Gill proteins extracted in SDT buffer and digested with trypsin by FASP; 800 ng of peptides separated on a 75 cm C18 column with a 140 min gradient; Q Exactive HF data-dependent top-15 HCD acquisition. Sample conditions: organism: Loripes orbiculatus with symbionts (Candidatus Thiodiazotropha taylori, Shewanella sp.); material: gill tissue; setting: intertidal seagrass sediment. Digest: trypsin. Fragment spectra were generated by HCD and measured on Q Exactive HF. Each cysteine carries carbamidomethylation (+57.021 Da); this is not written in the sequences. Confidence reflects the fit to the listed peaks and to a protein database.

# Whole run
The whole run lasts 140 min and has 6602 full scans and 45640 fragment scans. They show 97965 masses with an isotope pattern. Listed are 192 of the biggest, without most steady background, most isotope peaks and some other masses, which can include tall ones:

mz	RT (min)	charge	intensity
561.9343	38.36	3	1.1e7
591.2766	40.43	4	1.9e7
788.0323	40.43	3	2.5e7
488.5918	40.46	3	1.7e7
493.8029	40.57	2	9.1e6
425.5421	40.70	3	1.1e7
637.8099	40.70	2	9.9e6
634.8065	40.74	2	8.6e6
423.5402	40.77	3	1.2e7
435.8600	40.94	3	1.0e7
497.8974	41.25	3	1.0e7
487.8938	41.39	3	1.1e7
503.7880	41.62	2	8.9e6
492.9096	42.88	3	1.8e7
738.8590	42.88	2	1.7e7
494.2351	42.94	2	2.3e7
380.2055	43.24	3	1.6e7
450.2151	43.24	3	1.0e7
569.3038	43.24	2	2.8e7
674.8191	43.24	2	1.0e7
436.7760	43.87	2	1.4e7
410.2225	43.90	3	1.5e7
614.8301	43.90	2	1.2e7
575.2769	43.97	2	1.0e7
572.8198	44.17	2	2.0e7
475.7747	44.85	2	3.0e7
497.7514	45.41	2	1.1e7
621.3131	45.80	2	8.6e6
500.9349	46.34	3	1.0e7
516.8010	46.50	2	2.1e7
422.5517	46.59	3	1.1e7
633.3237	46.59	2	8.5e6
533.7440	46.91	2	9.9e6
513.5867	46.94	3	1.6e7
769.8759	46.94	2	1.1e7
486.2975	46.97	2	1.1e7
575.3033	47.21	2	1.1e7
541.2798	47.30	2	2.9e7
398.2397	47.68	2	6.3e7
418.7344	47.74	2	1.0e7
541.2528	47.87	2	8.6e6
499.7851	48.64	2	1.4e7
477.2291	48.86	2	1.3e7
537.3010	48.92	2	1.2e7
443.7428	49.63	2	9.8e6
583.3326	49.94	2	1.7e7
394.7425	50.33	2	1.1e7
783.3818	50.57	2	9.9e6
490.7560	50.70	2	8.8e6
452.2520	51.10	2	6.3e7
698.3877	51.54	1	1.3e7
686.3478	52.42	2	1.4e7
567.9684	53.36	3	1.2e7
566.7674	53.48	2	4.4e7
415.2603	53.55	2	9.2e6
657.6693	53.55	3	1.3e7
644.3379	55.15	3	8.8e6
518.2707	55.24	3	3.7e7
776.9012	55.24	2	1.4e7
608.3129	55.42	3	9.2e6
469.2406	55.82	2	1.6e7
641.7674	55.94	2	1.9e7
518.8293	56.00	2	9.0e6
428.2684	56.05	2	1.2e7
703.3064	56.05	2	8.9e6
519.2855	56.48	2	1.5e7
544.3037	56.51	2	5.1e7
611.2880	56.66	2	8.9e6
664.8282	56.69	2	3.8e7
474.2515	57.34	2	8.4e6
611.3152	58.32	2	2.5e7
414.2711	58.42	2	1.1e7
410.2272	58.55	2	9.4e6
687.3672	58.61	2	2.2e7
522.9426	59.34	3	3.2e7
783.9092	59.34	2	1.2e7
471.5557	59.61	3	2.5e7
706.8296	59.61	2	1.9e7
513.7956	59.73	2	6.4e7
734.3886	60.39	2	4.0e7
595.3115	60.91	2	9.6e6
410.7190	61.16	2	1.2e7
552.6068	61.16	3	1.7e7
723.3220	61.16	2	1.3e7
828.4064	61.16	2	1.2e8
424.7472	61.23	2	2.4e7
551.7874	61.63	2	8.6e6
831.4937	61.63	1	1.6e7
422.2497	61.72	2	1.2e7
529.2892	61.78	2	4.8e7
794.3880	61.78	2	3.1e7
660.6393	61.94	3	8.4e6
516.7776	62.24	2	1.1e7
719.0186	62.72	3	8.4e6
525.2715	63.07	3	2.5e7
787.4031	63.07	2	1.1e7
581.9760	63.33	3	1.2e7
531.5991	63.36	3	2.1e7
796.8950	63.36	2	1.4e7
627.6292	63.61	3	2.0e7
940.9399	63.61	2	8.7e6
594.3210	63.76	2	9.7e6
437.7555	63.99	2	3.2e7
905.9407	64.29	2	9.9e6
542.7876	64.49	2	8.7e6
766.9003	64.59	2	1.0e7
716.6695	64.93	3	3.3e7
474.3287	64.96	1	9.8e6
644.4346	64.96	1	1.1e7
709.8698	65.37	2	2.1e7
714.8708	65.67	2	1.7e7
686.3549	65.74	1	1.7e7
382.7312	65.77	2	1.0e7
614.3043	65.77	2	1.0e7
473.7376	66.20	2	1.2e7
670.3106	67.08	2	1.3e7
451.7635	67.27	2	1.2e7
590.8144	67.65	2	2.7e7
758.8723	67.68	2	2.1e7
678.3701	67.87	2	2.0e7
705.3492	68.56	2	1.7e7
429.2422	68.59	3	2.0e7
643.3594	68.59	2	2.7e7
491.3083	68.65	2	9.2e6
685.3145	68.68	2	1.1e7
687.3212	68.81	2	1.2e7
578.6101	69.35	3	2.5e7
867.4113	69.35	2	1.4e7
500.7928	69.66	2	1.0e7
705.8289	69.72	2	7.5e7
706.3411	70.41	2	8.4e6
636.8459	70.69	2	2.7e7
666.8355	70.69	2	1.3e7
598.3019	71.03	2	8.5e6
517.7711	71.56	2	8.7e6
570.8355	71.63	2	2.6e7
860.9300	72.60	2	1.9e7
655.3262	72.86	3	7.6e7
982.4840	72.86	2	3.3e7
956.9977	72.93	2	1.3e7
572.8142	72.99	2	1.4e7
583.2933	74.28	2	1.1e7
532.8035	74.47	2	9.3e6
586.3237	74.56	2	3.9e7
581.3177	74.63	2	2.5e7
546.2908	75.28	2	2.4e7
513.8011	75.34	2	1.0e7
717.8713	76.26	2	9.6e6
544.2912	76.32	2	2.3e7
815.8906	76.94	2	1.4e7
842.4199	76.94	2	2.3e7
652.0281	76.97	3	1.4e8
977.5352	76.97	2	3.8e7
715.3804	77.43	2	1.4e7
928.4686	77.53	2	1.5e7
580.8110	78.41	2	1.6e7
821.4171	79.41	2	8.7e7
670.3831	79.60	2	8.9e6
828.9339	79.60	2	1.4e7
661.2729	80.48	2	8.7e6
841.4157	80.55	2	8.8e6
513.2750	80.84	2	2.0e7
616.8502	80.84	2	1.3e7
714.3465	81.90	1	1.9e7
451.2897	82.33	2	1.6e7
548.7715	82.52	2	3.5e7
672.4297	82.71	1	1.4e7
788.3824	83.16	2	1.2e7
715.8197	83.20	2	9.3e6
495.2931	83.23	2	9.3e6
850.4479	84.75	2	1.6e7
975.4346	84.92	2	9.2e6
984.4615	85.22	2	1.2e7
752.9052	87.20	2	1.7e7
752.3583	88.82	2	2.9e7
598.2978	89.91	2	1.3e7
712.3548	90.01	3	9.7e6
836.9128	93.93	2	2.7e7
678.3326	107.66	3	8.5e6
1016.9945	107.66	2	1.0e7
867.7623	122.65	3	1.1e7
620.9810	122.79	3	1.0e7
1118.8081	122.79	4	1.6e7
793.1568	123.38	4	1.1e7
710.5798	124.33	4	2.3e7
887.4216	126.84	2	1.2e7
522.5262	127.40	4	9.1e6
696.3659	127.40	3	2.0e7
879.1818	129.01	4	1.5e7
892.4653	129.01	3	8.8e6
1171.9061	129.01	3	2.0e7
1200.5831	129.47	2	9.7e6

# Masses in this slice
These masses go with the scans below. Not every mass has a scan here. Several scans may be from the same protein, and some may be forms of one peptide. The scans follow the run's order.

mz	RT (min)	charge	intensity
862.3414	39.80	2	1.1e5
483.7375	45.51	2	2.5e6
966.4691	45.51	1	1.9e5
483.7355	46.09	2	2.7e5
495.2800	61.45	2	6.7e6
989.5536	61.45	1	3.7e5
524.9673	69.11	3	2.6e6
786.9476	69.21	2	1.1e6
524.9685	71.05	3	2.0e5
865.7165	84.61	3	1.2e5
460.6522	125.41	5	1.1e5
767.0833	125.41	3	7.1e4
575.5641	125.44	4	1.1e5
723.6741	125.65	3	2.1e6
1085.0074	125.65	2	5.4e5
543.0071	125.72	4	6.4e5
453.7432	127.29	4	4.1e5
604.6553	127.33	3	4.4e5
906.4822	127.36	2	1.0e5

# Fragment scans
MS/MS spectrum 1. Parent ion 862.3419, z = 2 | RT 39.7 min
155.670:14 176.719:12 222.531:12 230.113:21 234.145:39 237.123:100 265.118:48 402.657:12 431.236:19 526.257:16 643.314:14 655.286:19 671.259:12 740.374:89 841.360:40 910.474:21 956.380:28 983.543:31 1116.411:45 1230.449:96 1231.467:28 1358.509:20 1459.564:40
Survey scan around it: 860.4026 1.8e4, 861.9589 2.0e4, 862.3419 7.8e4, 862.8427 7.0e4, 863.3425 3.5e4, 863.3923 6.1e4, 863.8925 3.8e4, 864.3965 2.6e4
Proposed peptides:
#1 TYTQNCDGEEYESK | 0.99
From: Adenylyl-sulfate reductase subunit alpha (aprA, A0A9E4N5I0, Candidatus Thiodiazotropha)
Peak annotations: y2 at 234.145 | y4 at 526.257 | y5 at 655.286 | y7 at 841.360 | y8 at 956.380 | y9 at 1116.411 | y10 at 1230.449 | y11 at 1358.509 | y12 at 1459.564 | b2 at 265.118 | y11-NH3^2+ at 671.259 | a2 at 237.123 | int. TQ at 230.113

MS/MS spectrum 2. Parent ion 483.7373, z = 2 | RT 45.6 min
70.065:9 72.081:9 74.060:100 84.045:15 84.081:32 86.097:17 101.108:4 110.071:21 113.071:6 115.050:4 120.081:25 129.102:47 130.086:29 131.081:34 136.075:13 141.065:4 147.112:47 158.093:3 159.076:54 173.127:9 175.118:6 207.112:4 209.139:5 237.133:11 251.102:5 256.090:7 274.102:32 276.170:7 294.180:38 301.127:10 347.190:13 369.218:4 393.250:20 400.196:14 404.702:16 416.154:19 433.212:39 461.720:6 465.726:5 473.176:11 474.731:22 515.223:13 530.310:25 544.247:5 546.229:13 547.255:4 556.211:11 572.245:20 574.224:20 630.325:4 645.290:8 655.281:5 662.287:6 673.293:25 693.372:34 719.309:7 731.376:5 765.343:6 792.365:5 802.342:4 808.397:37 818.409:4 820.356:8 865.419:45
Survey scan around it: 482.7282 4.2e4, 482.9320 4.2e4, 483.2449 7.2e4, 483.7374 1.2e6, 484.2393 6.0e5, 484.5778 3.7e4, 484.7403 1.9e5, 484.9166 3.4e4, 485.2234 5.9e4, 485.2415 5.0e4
Proposed peptides:
#1 TGDYHVFK | 0.99
From: Adenylyl-sulfate reductase subunit alpha (aprA, A0A9E4N5I0, Candidatus Thiodiazotropha)
Peak annotations: y1 at 147.112 | y2 at 294.180 | y3 at 393.250 | y4 at 530.310 | y5 at 693.372 | y5^2+ at 347.190 | y6 at 808.397 | y6^2+ at 404.702 | y7 at 865.419 | y7^2+ at 433.212 | b2 at 159.076 | b3 at 274.102 | b5 at 574.224 | b6 at 673.293 | b7 at 820.356 | y1-H2O at 129.102 | y1-NH3 at 130.086 | y2-H2O at 276.170 | b2-H2O at 141.065 | b3-H2O at 256.090 | b5-H2O at 556.211 | b6-H2O at 655.281 | a1 at 74.060 | a2 at 131.081 | a5 at 546.229 | a7 at 792.365 | precursor-H2O^2+ at 474.731 | int. HV-CO at 209.139 | int. HV at 237.133 | int. YH at 301.127 | int. YHV at 400.196 | int. DYH at 416.154 | int. GDYH at 473.176 | int. DYHV at 515.223 | Imm-V at 72.081 | Imm-K-NH3 at 84.081 | Imm-K at 101.108 | Imm-H at 110.071 | Imm-F at 120.081 | Imm-Y at 136.075

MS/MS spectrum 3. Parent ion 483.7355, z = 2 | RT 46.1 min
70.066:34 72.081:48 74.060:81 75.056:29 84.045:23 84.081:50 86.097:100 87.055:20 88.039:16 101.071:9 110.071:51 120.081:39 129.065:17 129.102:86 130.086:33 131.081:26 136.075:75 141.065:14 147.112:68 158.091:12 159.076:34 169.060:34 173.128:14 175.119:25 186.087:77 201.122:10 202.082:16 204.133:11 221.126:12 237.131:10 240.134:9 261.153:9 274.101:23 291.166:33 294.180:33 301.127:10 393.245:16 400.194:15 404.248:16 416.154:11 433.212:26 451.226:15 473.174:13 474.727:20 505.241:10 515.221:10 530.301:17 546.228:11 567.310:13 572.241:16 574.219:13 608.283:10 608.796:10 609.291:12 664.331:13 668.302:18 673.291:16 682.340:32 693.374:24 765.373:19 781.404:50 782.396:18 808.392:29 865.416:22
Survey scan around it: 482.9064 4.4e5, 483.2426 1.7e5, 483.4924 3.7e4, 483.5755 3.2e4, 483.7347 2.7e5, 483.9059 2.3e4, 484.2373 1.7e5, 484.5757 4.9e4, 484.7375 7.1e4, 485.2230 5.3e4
Same precursor as scan 2 and at about the same time. The peaks in common include that scan's y1, y2, y3, y4, y5, y6, y7 and y7^2+.
Proposed peptides:
#1 TGDYHVFK | 0.90
From: Adenylyl-sulfate reductase subunit alpha (aprA, A0A9E4N5I0, Candidatus Thiodiazotropha)
Peak annotations: y1 at 147.112 | y2 at 294.180 | y3 at 393.245 | y4 at 530.301 | y5 at 693.374 | y6 at 808.392 | y7 at 865.416 | y7^2+ at 433.212 | b2 at 159.076 | b3 at 274.101 | b5 at 574.219 | b6 at 673.291 | y1-H2O at 129.102 | y1-NH3 at 130.086 | b2-H2O at 141.065 | a1 at 74.060 | a2 at 131.081 | a5 at 546.228 | precursor-H2O^2+ at 474.727 | int. HV at 237.131 | int. YH at 301.127 | int. YHV at 400.194 | int. DYH at 416.154 | int. GDYH at 473.174 | int. DYHV at 515.221 | Imm-V at 72.081 | Imm-K-NH3 at 84.081 | Imm-D at 88.039 | Imm-H at 110.071 | Imm-F at 120.081 | Imm-Y at 136.075

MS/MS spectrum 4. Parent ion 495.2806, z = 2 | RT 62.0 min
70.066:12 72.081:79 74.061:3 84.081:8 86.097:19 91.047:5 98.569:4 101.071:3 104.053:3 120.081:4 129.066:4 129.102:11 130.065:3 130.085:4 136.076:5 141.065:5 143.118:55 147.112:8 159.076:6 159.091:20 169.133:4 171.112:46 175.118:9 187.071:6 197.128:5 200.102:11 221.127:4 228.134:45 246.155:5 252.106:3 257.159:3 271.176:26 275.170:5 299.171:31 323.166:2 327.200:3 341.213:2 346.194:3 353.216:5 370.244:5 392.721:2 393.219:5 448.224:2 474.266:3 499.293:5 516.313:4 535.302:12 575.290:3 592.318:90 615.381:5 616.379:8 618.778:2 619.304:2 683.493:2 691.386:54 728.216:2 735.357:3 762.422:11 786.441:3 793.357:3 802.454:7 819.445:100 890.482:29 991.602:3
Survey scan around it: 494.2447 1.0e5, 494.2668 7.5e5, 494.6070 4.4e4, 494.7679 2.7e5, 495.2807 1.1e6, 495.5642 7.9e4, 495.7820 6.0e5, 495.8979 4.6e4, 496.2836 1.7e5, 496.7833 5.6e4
Proposed peptides:
#1 VAGAVGFNVR | 0.99
From: Adenylyl-sulfate reductase subunit alpha (aprA, A0A9E4N5I0, Candidatus Thiodiazotropha)
Peak annotations: y1 at 175.118 | y4 at 535.302 | y5 at 592.318 | y6 at 691.386 | y6^2+ at 346.194 | y7 at 762.422 | y8 at 819.445 | y9 at 890.482 | b2 at 171.112 | b3 at 228.134 | b4 at 299.171 | y2-NH3 at 257.159 | y5-NH3 at 575.290 | a2 at 143.118 | a4 at 271.176 | int. AG-CO at 101.071 | int. AG at 129.066 | int. AGA at 200.102 | Imm-V at 72.081 | Imm-F at 120.081

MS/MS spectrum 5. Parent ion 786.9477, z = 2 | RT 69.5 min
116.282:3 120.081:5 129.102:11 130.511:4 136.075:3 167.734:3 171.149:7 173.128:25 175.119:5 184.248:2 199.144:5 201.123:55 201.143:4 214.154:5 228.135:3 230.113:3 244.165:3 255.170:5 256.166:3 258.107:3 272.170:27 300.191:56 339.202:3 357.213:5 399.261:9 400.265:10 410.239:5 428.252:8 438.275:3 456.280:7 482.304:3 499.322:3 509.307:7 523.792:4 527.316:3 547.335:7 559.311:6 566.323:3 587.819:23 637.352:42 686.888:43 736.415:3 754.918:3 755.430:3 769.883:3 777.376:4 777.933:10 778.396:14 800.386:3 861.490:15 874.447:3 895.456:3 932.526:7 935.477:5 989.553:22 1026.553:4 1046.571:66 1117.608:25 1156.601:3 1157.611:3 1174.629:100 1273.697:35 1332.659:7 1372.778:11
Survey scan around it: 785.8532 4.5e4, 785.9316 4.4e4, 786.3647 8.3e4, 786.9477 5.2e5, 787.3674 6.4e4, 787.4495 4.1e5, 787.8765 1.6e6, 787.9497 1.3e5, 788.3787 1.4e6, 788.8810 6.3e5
Proposed peptides:
#1 TVVVGAGGASNIFKPR | 0.99
From: Adenylyl-sulfate reductase subunit alpha (aprA, A0A9E4N5I0, Candidatus Thiodiazotropha)
Peak annotations: y1 at 175.119 | y2 at 272.170 | y3 at 400.265 | y4 at 547.335 | y7 at 861.490 | y8 at 932.526 | y9 at 989.553 | y10 at 1046.571 | y10^2+ at 523.792 | y11 at 1117.608 | y11^2+ at 559.311 | y12 at 1174.629 | y12^2+ at 587.819 | y13 at 1273.697 | y13^2+ at 637.352 | y14 at 1372.778 | y14^2+ at 686.888 | y15^2+ at 736.415 | b2 at 201.123 | b3 at 300.191 | b4 at 399.261 | b5 at 456.280 | b6 at 527.316 | b12 at 1026.553 | y12-NH3 at 1157.611 | b5-H2O at 438.275 | b6-H2O at 509.307 | b7-H2O at 566.323 | b11-H2O at 895.456 | b13-NH3 at 1156.601 | a2 at 173.128 | a6 at 499.322 | precursor-H2O^2+ at 777.933 | int. VV-CO at 171.149 | int. VV at 199.144 | int. NI at 228.135 | int. VVG at 256.166 | Imm-F at 120.081

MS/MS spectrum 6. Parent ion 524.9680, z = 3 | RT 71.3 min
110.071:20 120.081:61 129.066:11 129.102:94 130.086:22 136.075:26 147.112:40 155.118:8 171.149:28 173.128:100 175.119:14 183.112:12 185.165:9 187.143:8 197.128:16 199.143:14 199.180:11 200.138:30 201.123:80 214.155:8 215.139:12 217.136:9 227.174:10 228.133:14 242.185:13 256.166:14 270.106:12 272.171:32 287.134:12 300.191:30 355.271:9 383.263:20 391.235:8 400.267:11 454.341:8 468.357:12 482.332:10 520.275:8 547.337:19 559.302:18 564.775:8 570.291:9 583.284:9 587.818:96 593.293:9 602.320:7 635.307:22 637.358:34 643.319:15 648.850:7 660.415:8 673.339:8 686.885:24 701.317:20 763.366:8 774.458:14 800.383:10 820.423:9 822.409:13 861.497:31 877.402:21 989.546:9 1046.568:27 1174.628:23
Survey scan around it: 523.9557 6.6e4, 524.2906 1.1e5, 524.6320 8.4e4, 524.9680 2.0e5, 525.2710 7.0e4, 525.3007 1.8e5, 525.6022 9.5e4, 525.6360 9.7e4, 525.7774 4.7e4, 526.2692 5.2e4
Same neutral mass as scan 5, at another charge, but 2 min later. The peaks in common include that scan's y7, y9, y10, y11^2+, y12, y12^2+, y13^2+ and y14^2+.
Proposed peptides:
#1 TVVVGAGGASNIFKPR | 0.99
From: Adenylyl-sulfate reductase subunit alpha (aprA, A0A9E4N5I0, Candidatus Thiodiazotropha)
Peak annotations: y1 at 175.119 | y2 at 272.171 | y3 at 400.267 | y4 at 547.337 | y5 at 660.415 | y6 at 774.458 | y7 at 861.497 | y9 at 989.546 | y10 at 1046.568 | y11^2+ at 559.302 | y12 at 1174.628 | y12^2+ at 587.818 | y13^2+ at 637.358 | y14^2+ at 686.885 | b2 at 201.123 | b3 at 300.191 | b2-H2O at 183.112 | a2 at 173.128 | int. GA at 129.066 | int. VV-CO at 171.149 | int. VV at 199.143 | int. NI-CO at 200.138 | int. NI at 228.133 | int. VVG at 256.166 | Imm-F at 120.081

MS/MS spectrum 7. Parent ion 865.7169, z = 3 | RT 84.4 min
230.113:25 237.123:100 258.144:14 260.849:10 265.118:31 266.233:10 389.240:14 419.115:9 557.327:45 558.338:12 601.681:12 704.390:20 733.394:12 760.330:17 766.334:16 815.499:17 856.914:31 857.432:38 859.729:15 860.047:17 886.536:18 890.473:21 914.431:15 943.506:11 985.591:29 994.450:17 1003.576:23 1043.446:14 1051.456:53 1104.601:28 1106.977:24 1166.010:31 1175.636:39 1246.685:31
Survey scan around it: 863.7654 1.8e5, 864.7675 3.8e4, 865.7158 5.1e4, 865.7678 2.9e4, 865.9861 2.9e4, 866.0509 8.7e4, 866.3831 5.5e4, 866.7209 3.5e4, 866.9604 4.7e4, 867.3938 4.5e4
Proposed peptides:
#1 TYTQNCDGEEYESKWFPALEK | 0.90
From: Adenylyl-sulfate reductase subunit alpha (aprA, A0A9E4N5I0, Candidatus Thiodiazotropha)
Peak annotations: y3 at 389.240 | y5 at 557.327 | y6 at 704.390 | y7 at 890.473 | y14^2+ at 856.914 | y15^2+ at 914.431 | y16^2+ at 994.450 | y17^2+ at 1051.456 | y19^2+ at 1166.010 | b2 at 265.118 | y2-H2O at 258.144 | y18-NH3^2+ at 1106.977 | a2 at 237.123 | precursor-H2O^3+ at 859.729 | precursor-NH3^3+ at 860.047 | int. TQ at 230.113

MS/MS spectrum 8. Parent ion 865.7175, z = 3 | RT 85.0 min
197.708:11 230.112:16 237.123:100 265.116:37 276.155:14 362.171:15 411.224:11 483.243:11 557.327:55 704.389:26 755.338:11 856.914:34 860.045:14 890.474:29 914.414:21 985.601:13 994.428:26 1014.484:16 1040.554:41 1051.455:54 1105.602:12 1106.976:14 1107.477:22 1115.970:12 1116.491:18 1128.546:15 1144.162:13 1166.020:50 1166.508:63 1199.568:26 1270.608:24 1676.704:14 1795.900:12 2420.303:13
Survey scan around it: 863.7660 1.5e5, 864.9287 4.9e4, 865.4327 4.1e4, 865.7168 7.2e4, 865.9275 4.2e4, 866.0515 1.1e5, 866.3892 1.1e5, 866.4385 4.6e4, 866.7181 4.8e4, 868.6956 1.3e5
The same precursor as scan 7. Recurring here: scan 7's y5, y6, y7, y14^2+, y15^2+, y16^2+, y17^2+ and y19^2+.
Proposed peptides:
#1 TYTQNCDGEEYESKWFPALEK | 0.99
From: Adenylyl-sulfate reductase subunit alpha (aprA, A0A9E4N5I0, Candidatus Thiodiazotropha)
Peak annotations: y2 at 276.155 | y5 at 557.327 | y6 at 704.389 | y7 at 890.474 | y9 at 1105.602 | y14^2+ at 856.914 | y15^2+ at 914.414 | y16^2+ at 994.428 | y17^2+ at 1051.455 | y19^2+ at 1166.020 | b2 at 265.116 | y18-NH3^2+ at 1106.976 | a2 at 237.123 | precursor-NH3^3+ at 860.045 | int. TQ at 230.112 | int. PALE at 411.224 | y18-NH3^2+ isotope at 1107.477

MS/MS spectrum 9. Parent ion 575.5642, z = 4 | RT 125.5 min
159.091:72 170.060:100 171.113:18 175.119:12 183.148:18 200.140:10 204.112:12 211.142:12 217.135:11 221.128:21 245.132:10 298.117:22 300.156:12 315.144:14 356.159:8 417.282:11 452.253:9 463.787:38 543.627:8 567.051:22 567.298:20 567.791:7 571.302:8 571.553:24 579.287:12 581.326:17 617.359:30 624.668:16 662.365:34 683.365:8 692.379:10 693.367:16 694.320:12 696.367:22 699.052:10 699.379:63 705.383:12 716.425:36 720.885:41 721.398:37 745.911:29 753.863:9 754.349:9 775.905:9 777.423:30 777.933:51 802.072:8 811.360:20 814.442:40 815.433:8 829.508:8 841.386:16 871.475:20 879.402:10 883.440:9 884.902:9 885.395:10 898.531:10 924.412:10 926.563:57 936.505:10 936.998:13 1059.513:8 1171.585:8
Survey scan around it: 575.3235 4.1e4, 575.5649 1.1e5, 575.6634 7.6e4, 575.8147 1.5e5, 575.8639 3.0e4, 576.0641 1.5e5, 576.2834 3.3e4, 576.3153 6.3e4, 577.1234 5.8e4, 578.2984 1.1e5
Proposed peptides:
#1 WQIMIHGESYKPLVAEAAKK | 0.90
From: Adenylyl-sulfate reductase subunit alpha (aprA, A0A9E4N5I0, Candidatus Thiodiazotropha)
Peak annotations: y4 at 417.282 | y6 at 617.359 | y7 at 716.425 | y8 at 829.508 | y9 at 926.563 | y9^2+ at 463.787 | y14^2+ at 745.911 | y15^2+ at 814.442 | y17^2+ at 936.505 | y17^3+ at 624.668 | y18^3+ at 662.365 | b2 at 315.144 | b2-NH3 at 298.117 | precursor-NH3^4+ at 571.302 | int. VAE at 300.156 | int. PLVAEA at 581.326 | Imm-W at 159.091 | y17^2+ isotope at 936.998

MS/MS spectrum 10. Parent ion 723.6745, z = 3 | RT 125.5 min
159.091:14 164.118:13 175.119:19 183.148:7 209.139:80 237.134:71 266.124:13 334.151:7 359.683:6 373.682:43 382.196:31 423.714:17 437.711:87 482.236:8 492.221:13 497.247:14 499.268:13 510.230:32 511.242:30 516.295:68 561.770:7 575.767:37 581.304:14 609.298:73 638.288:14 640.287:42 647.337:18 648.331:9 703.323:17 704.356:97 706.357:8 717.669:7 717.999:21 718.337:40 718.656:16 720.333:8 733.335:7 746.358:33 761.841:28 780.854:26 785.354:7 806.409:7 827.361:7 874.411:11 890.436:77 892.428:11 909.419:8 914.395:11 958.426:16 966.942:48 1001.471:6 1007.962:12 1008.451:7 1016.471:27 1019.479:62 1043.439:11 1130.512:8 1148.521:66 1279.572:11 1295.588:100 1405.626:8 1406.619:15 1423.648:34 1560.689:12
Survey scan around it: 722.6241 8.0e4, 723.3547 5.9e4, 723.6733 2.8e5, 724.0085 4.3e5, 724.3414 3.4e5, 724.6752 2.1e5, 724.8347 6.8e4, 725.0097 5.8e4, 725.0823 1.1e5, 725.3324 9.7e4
Proposed peptides:
#1 HVDSAVHQFEEWGMPIMR | 0.99
From: Adenylyl-sulfate reductase subunit alpha (aprA, A0A9E4N5I0, Candidatus Thiodiazotropha)
Peak annotations: y1 at 175.119 | y4 at 516.295 | y5 at 647.337 | y6 at 704.356 | y7 at 890.436 | y8 at 1019.479 | y9 at 1148.521 | y10 at 1295.588 | y11 at 1423.648 | y12^2+ at 780.854 | y15^2+ at 909.419 | y16^2+ at 966.942 | y17^2+ at 1016.471 | b2 at 237.134 | b5 at 510.230 | b6 at 609.298 | b7 at 746.358 | b7^2+ at 373.682 | b8 at 874.411 | b8^2+ at 437.711 | b9^2+ at 511.242 | b10^2+ at 575.767 | b11 at 1279.572 | b11^2+ at 640.287 | b12^2+ at 733.335 | b13^2+ at 761.841 | b14^2+ at 827.361 | y4-NH3 at 499.268 | y8-H2O at 1001.471 | y9-H2O at 1130.512 | y11-H2O at 1405.626 | y11-NH3 at 1406.619 | y11-H2O^2+ at 703.323 | y16-NH3^2+ at 958.426 | y17-NH3^2+ at 1007.962 | b3-H2O at 334.151 | b5-H2O at 492.221 | a2 at 209.139 | a5 at 482.236 | a6 at 581.304 | precursor-H2O^3+ at 717.669 | precursor-NH3^3+ at 717.999 | int. HQ at 266.124 | Imm-W at 159.091 | precursor-NH3^3+ isotope at 718.337

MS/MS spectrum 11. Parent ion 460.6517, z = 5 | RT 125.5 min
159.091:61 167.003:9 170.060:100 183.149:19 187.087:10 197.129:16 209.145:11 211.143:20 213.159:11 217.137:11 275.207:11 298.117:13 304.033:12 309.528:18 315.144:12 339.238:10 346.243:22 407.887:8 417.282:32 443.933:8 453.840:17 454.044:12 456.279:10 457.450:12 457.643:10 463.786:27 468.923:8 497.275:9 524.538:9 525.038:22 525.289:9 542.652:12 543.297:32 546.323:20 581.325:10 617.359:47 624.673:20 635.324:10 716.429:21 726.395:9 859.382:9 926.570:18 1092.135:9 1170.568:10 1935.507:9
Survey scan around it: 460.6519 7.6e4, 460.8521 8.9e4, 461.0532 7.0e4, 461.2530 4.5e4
Same neutral mass as scan 9, in a different charge state and at about the same time. The peaks in common include scan 9's b2, y4, y6, y7, y9, y9^2+ and y17^3+.
Proposed peptides:
#1 WQIMIHGESYKPLVAEAAKK | 0.99
From: Adenylyl-sulfate reductase subunit alpha (aprA, A0A9E4N5I0, Candidatus Thiodiazotropha)
Peak annotations: y2 at 275.207 | y3 at 346.243 | y4 at 417.282 | y4^2+ at 209.145 | y5 at 546.323 | y6 at 617.359 | y7 at 716.429 | y9 at 926.570 | y9^2+ at 463.786 | y9^3+ at 309.528 | y15^3+ at 543.297 | y17^3+ at 624.673 | b2 at 315.144 | b2-NH3 at 298.117 | int. PL-CO at 183.149 | int. PL at 211.143 | int. LV at 213.159 | int. KPL at 339.238 | int. PLVAEA at 581.325 | Imm-W at 159.091

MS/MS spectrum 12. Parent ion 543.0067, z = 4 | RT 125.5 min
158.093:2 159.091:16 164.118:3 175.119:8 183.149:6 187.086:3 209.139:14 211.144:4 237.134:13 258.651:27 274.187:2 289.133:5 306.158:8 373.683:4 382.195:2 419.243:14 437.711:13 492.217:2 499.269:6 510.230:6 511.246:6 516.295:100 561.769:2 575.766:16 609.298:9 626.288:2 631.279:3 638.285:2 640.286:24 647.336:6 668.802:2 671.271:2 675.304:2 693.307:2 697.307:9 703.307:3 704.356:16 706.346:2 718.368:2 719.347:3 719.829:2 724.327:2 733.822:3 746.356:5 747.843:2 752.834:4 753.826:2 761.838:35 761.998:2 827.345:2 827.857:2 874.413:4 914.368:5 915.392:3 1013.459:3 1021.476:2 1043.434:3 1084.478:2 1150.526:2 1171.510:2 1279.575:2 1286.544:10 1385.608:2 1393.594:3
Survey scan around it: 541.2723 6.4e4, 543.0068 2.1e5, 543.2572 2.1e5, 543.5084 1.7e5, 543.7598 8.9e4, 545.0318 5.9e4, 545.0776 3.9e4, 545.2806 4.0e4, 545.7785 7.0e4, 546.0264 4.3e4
The same neutral mass as scan 10, in a different charge state and at about the same time. Shared peaks include scan 10's b10^2+, b11, b11^2+, b13^2+, y1, y4, y5 and y6.
Proposed peptides:
#1 HVDSAVHQFEEWGMPIMR | 0.99
From: Adenylyl-sulfate reductase subunit alpha (aprA, A0A9E4N5I0, Candidatus Thiodiazotropha)
Peak annotations: y1 at 175.119 | y2 at 306.158 | y3 at 419.243 | y4 at 516.295 | y4^2+ at 258.651 | y5 at 647.336 | y6 at 704.356 | b2 at 237.134 | b5 at 510.230 | b6 at 609.298 | b7 at 746.356 | b7^2+ at 373.683 | b8 at 874.413 | b8^2+ at 437.711 | b9 at 1021.476 | b9^2+ at 511.246 | b10 at 1150.526 | b10^2+ at 575.766 | b11 at 1279.575 | b11^2+ at 640.286 | b13^2+ at 761.838 | y1-NH3 at 158.093 | y2-NH3 at 289.133 | y4-NH3 at 499.269 | b5-H2O at 492.217 | b11-H2O^2+ at 631.279 | b12-H2O^2+ at 724.327 | b13-H2O^2+ at 752.834 | a2 at 209.139 | int. PI-CO at 183.149 | int. PI at 211.144 | Imm-W at 159.091

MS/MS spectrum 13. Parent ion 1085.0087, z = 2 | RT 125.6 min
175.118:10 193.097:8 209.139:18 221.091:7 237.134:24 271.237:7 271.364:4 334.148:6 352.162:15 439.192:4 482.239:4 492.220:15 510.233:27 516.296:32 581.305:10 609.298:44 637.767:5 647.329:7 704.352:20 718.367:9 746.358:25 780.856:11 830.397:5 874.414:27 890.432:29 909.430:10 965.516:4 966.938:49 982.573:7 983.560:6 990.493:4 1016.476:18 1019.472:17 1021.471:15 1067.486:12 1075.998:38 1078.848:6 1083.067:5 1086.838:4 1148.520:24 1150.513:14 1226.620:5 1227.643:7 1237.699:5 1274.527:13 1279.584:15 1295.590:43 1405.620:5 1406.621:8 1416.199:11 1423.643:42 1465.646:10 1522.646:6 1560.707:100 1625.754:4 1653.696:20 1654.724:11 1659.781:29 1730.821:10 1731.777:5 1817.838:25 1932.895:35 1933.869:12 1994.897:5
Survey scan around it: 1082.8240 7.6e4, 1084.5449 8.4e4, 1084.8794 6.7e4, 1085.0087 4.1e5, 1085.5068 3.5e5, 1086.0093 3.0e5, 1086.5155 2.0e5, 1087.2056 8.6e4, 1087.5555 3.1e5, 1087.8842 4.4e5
Same neutral mass as scan 10, at another charge and at about the same time. Recurring here: that scan's y8, y9, y10, y11, y12^2+, y15^2+, y16^2+ and y17^2+.
Proposed peptides:
#1 HVDSAVHQFEEWGMPIMR | 0.99
From: Adenylyl-sulfate reductase subunit alpha (aprA, A0A9E4N5I0, Candidatus Thiodiazotropha)
Peak annotations: y1 at 175.118 | y4 at 516.296 | y5 at 647.329 | y6 at 704.352 | y7 at 890.432 | y8 at 1019.472 | y9 at 1148.520 | y10 at 1295.590 | y11 at 1423.643 | y12 at 1560.707 | y12^2+ at 780.856 | y13 at 1659.781 | y13^2+ at 830.397 | y14 at 1730.821 | y15 at 1817.838 | y15^2+ at 909.430 | y16 at 1932.895 | y16^2+ at 966.938 | y17^2+ at 1016.476 | b2 at 237.134 | b3 at 352.162 | b4 at 439.192 | b5 at 510.233 | b6 at 609.298 | b7 at 746.358 | b8 at 874.414 | b9 at 1021.471 | b10 at 1150.513 | b11 at 1279.584 | b12 at 1465.646 | b13 at 1522.646 | b14 at 1653.696 | b17 at 1994.897 | y11-H2O at 1405.620 | y11-NH3 at 1406.621 | b3-H2O at 334.148 | b5-H2O at 492.220 | a2 at 209.139 | a6 at 581.305 | precursor-H2O^2+ at 1075.998

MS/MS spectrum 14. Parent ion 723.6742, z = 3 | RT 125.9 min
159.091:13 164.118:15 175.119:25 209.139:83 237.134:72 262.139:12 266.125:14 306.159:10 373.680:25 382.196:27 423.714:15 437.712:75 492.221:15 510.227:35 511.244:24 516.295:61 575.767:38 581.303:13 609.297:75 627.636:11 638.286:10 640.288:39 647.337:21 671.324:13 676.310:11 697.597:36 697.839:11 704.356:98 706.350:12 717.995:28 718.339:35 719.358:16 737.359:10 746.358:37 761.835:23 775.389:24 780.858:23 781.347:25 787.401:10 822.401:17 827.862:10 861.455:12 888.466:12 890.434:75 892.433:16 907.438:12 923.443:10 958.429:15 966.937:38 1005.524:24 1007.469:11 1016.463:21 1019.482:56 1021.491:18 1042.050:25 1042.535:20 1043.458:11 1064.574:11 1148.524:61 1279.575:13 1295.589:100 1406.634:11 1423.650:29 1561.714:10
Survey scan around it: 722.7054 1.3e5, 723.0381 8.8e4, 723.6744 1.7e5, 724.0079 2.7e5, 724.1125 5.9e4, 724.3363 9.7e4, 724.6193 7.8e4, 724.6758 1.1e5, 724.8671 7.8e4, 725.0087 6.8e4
The same precursor as scan 10 and at about the same time. Shared peaks include scan 10's y7, y8, y9, y10, y11, y12^2+, y16^2+ and y17^2+.
Proposed peptides:
#1 HVDSAVHQFEEWGMPIMR | 0.99
From: Adenylyl-sulfate reductase subunit alpha (aprA, A0A9E4N5I0, Candidatus Thiodiazotropha)
Peak annotations: y1 at 175.119 | y2 at 306.159 | y4 at 516.295 | y5 at 647.337 | y6 at 704.356 | y7 at 890.434 | y8 at 1019.482 | y9 at 1148.524 | y10 at 1295.589 | y11 at 1423.650 | y12^2+ at 780.858 | y16^2+ at 966.937 | y17^2+ at 1016.463 | b2 at 237.134 | b5 at 510.227 | b6 at 609.297 | b7 at 746.358 | b7^2+ at 373.680 | b8^2+ at 437.712 | b9 at 1021.491 | b9^2+ at 511.244 | b10^2+ at 575.767 | b11 at 1279.575 | b11^2+ at 640.288 | b13^2+ at 761.835 | y11-NH3 at 1406.634 | y16-NH3^2+ at 958.429 | y17-H2O^2+ at 1007.469 | b5-H2O at 492.221 | a2 at 209.139 | a6 at 581.303 | precursor-NH3^3+ at 717.995 | int. HQ at 266.125 | Imm-W at 159.091

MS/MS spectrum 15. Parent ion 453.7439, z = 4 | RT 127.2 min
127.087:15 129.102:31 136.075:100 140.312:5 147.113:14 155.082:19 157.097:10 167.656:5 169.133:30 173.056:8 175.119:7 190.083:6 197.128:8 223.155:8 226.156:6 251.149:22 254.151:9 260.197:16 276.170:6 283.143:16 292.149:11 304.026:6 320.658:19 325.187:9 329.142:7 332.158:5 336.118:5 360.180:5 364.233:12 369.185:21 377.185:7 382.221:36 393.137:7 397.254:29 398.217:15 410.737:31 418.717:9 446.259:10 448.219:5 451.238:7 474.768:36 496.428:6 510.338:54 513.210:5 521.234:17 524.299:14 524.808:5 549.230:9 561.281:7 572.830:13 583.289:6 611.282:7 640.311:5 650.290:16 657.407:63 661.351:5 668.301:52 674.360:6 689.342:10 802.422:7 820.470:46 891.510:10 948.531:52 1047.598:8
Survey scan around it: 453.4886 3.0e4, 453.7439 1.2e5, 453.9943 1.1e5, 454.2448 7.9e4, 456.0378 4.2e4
Proposed peptides:
#1 FKDGYGPVGAYFLHLK | 0.99
From: Adenylyl-sulfate reductase subunit alpha (aprA, A0A9E4N5I0, Candidatus Thiodiazotropha)
Peak annotations: y1 at 147.113 | y2 at 260.197 | y3 at 397.254 | y4 at 510.338 | y5 at 657.407 | y6 at 820.470 | y6^2+ at 410.737 | y7 at 891.510 | y7^2+ at 446.259 | y8 at 948.531 | y8^2+ at 474.768 | y9 at 1047.598 | y9^2+ at 524.299 | y10^2+ at 572.830 | y10^3+ at 382.221 | b2 at 276.170 | b4 at 448.219 | b5 at 611.282 | b6 at 668.301 | y1-H2O at 129.102 | y12-NH3^2+ at 674.360 | b6-H2O at 650.290 | a5 at 583.289 | a6 at 640.311 | int. GP-CO at 127.087 | int. GP at 155.082 | int. VG at 157.097 | int. PV-CO at 169.133 | int. DG at 173.056 | int. PV at 197.128 | int. LH-CO at 223.155 | int. LH at 251.149 | int. GPV at 254.151 | int. PVGA at 325.187 | int. DGY at 336.118 | int. LHL at 364.233 | int. DGYG at 393.137 | int. FLH at 398.217 | int. YFLH at 561.281 | Imm-Y at 136.075

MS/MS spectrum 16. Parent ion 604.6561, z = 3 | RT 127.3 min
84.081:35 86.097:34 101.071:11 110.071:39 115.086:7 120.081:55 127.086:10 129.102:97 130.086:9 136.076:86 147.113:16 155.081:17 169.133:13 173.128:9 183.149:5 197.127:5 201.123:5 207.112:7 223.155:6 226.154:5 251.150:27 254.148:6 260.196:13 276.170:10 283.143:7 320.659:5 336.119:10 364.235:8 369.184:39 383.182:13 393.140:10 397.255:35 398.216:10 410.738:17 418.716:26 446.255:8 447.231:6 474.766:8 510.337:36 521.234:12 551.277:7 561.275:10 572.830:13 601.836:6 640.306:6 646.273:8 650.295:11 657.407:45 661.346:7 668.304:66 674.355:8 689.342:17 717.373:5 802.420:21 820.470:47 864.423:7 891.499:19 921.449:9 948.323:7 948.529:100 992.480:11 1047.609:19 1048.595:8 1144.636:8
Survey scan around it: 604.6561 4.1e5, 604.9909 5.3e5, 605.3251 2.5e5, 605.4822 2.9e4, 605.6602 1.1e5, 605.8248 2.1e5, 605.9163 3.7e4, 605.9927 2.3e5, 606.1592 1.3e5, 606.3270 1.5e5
Same neutral mass as scan 15, in a different charge state and at about the same time. The peaks in common include that scan's y5, y6, y6^2+, y7, y7^2+, y8, y8^2+ and y10^2+.
Proposed peptides:
#1 FKDGYGPVGAYFLHLK | 0.99
From: Adenylyl-sulfate reductase subunit alpha (aprA, A0A9E4N5I0, Candidatus Thiodiazotropha)
Peak annotations: y1 at 147.113 | y2 at 260.196 | y3 at 397.255 | y4 at 510.337 | y5 at 657.407 | y6 at 820.470 | y6^2+ at 410.738 | y7 at 891.499 | y7^2+ at 446.255 | y8 at 948.529 | y8^2+ at 474.766 | y10^2+ at 572.830 | b2 at 276.170 | b6 at 668.304 | b7^2+ at 383.182 | b8 at 864.423 | b9 at 921.449 | b10 at 992.480 | y1-H2O at 129.102 | y1-NH3 at 130.086 | y12-NH3^2+ at 674.355 | b6-H2O at 650.295 | a6 at 640.306 | int. GP-CO at 127.086 | int. GP at 155.081 | int. PV-CO at 169.133 | int. PV at 197.127 | int. LH-CO at 223.155 | int. LH at 251.150 | int. GPV at 254.148 | int. DGY at 336.119 | int. LHL at 364.235 | int. DGYG at 393.140 | int. FLH at 398.216 | Imm-K-NH3 at 84.081 | Imm-L/I at 86.097 | Imm-H at 110.071 | Imm-F at 120.081 | Imm-Y at 136.076

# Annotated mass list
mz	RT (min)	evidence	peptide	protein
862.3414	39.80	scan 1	TYTQNCDGEEYESK	aprA
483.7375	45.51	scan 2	TGDYHVFK	aprA
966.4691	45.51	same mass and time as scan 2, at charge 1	TGDYHVFK	aprA
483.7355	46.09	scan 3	TGDYHVFK	aprA
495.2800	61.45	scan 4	VAGAVGFNVR	aprA
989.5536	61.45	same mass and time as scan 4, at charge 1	VAGAVGFNVR	aprA
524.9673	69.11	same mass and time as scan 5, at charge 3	TVVVGAGGASNIFKPR	aprA
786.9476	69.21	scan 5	TVVVGAGGASNIFKPR	aprA
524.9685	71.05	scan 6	TVVVGAGGASNIFKPR	aprA
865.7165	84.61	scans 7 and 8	TYTQNCDGEEYESKWFPALEK	aprA
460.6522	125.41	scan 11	WQIMIHGESYKPLVAEAAKK	aprA
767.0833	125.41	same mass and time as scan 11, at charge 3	WQIMIHGESYKPLVAEAAKK	aprA
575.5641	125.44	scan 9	WQIMIHGESYKPLVAEAAKK	aprA
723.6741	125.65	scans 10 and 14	HVDSAVHQFEEWGMPIMR	aprA
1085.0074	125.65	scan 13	HVDSAVHQFEEWGMPIMR	aprA
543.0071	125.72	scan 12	HVDSAVHQFEEWGMPIMR	aprA
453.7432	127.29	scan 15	FKDGYGPVGAYFLHLK	aprA
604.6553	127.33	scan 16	FKDGYGPVGAYFLHLK	aprA
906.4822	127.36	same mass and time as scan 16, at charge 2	FKDGYGPVGAYFLHLK	aprA

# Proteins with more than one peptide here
- Scans 1, 2, 3, 4, 5, 6, 7, 8, 9, 10, 11, 12, 13, 14, 15 and 16: 8 peptides of Adenylyl-sulfate reductase subunit alpha (aprA, A0A9E4N5I0, Candidatus Thiodiazotropha). These scans cover residues 98-115, 128-147, 171-188, 191-206 and 248-284 of its 635 residues.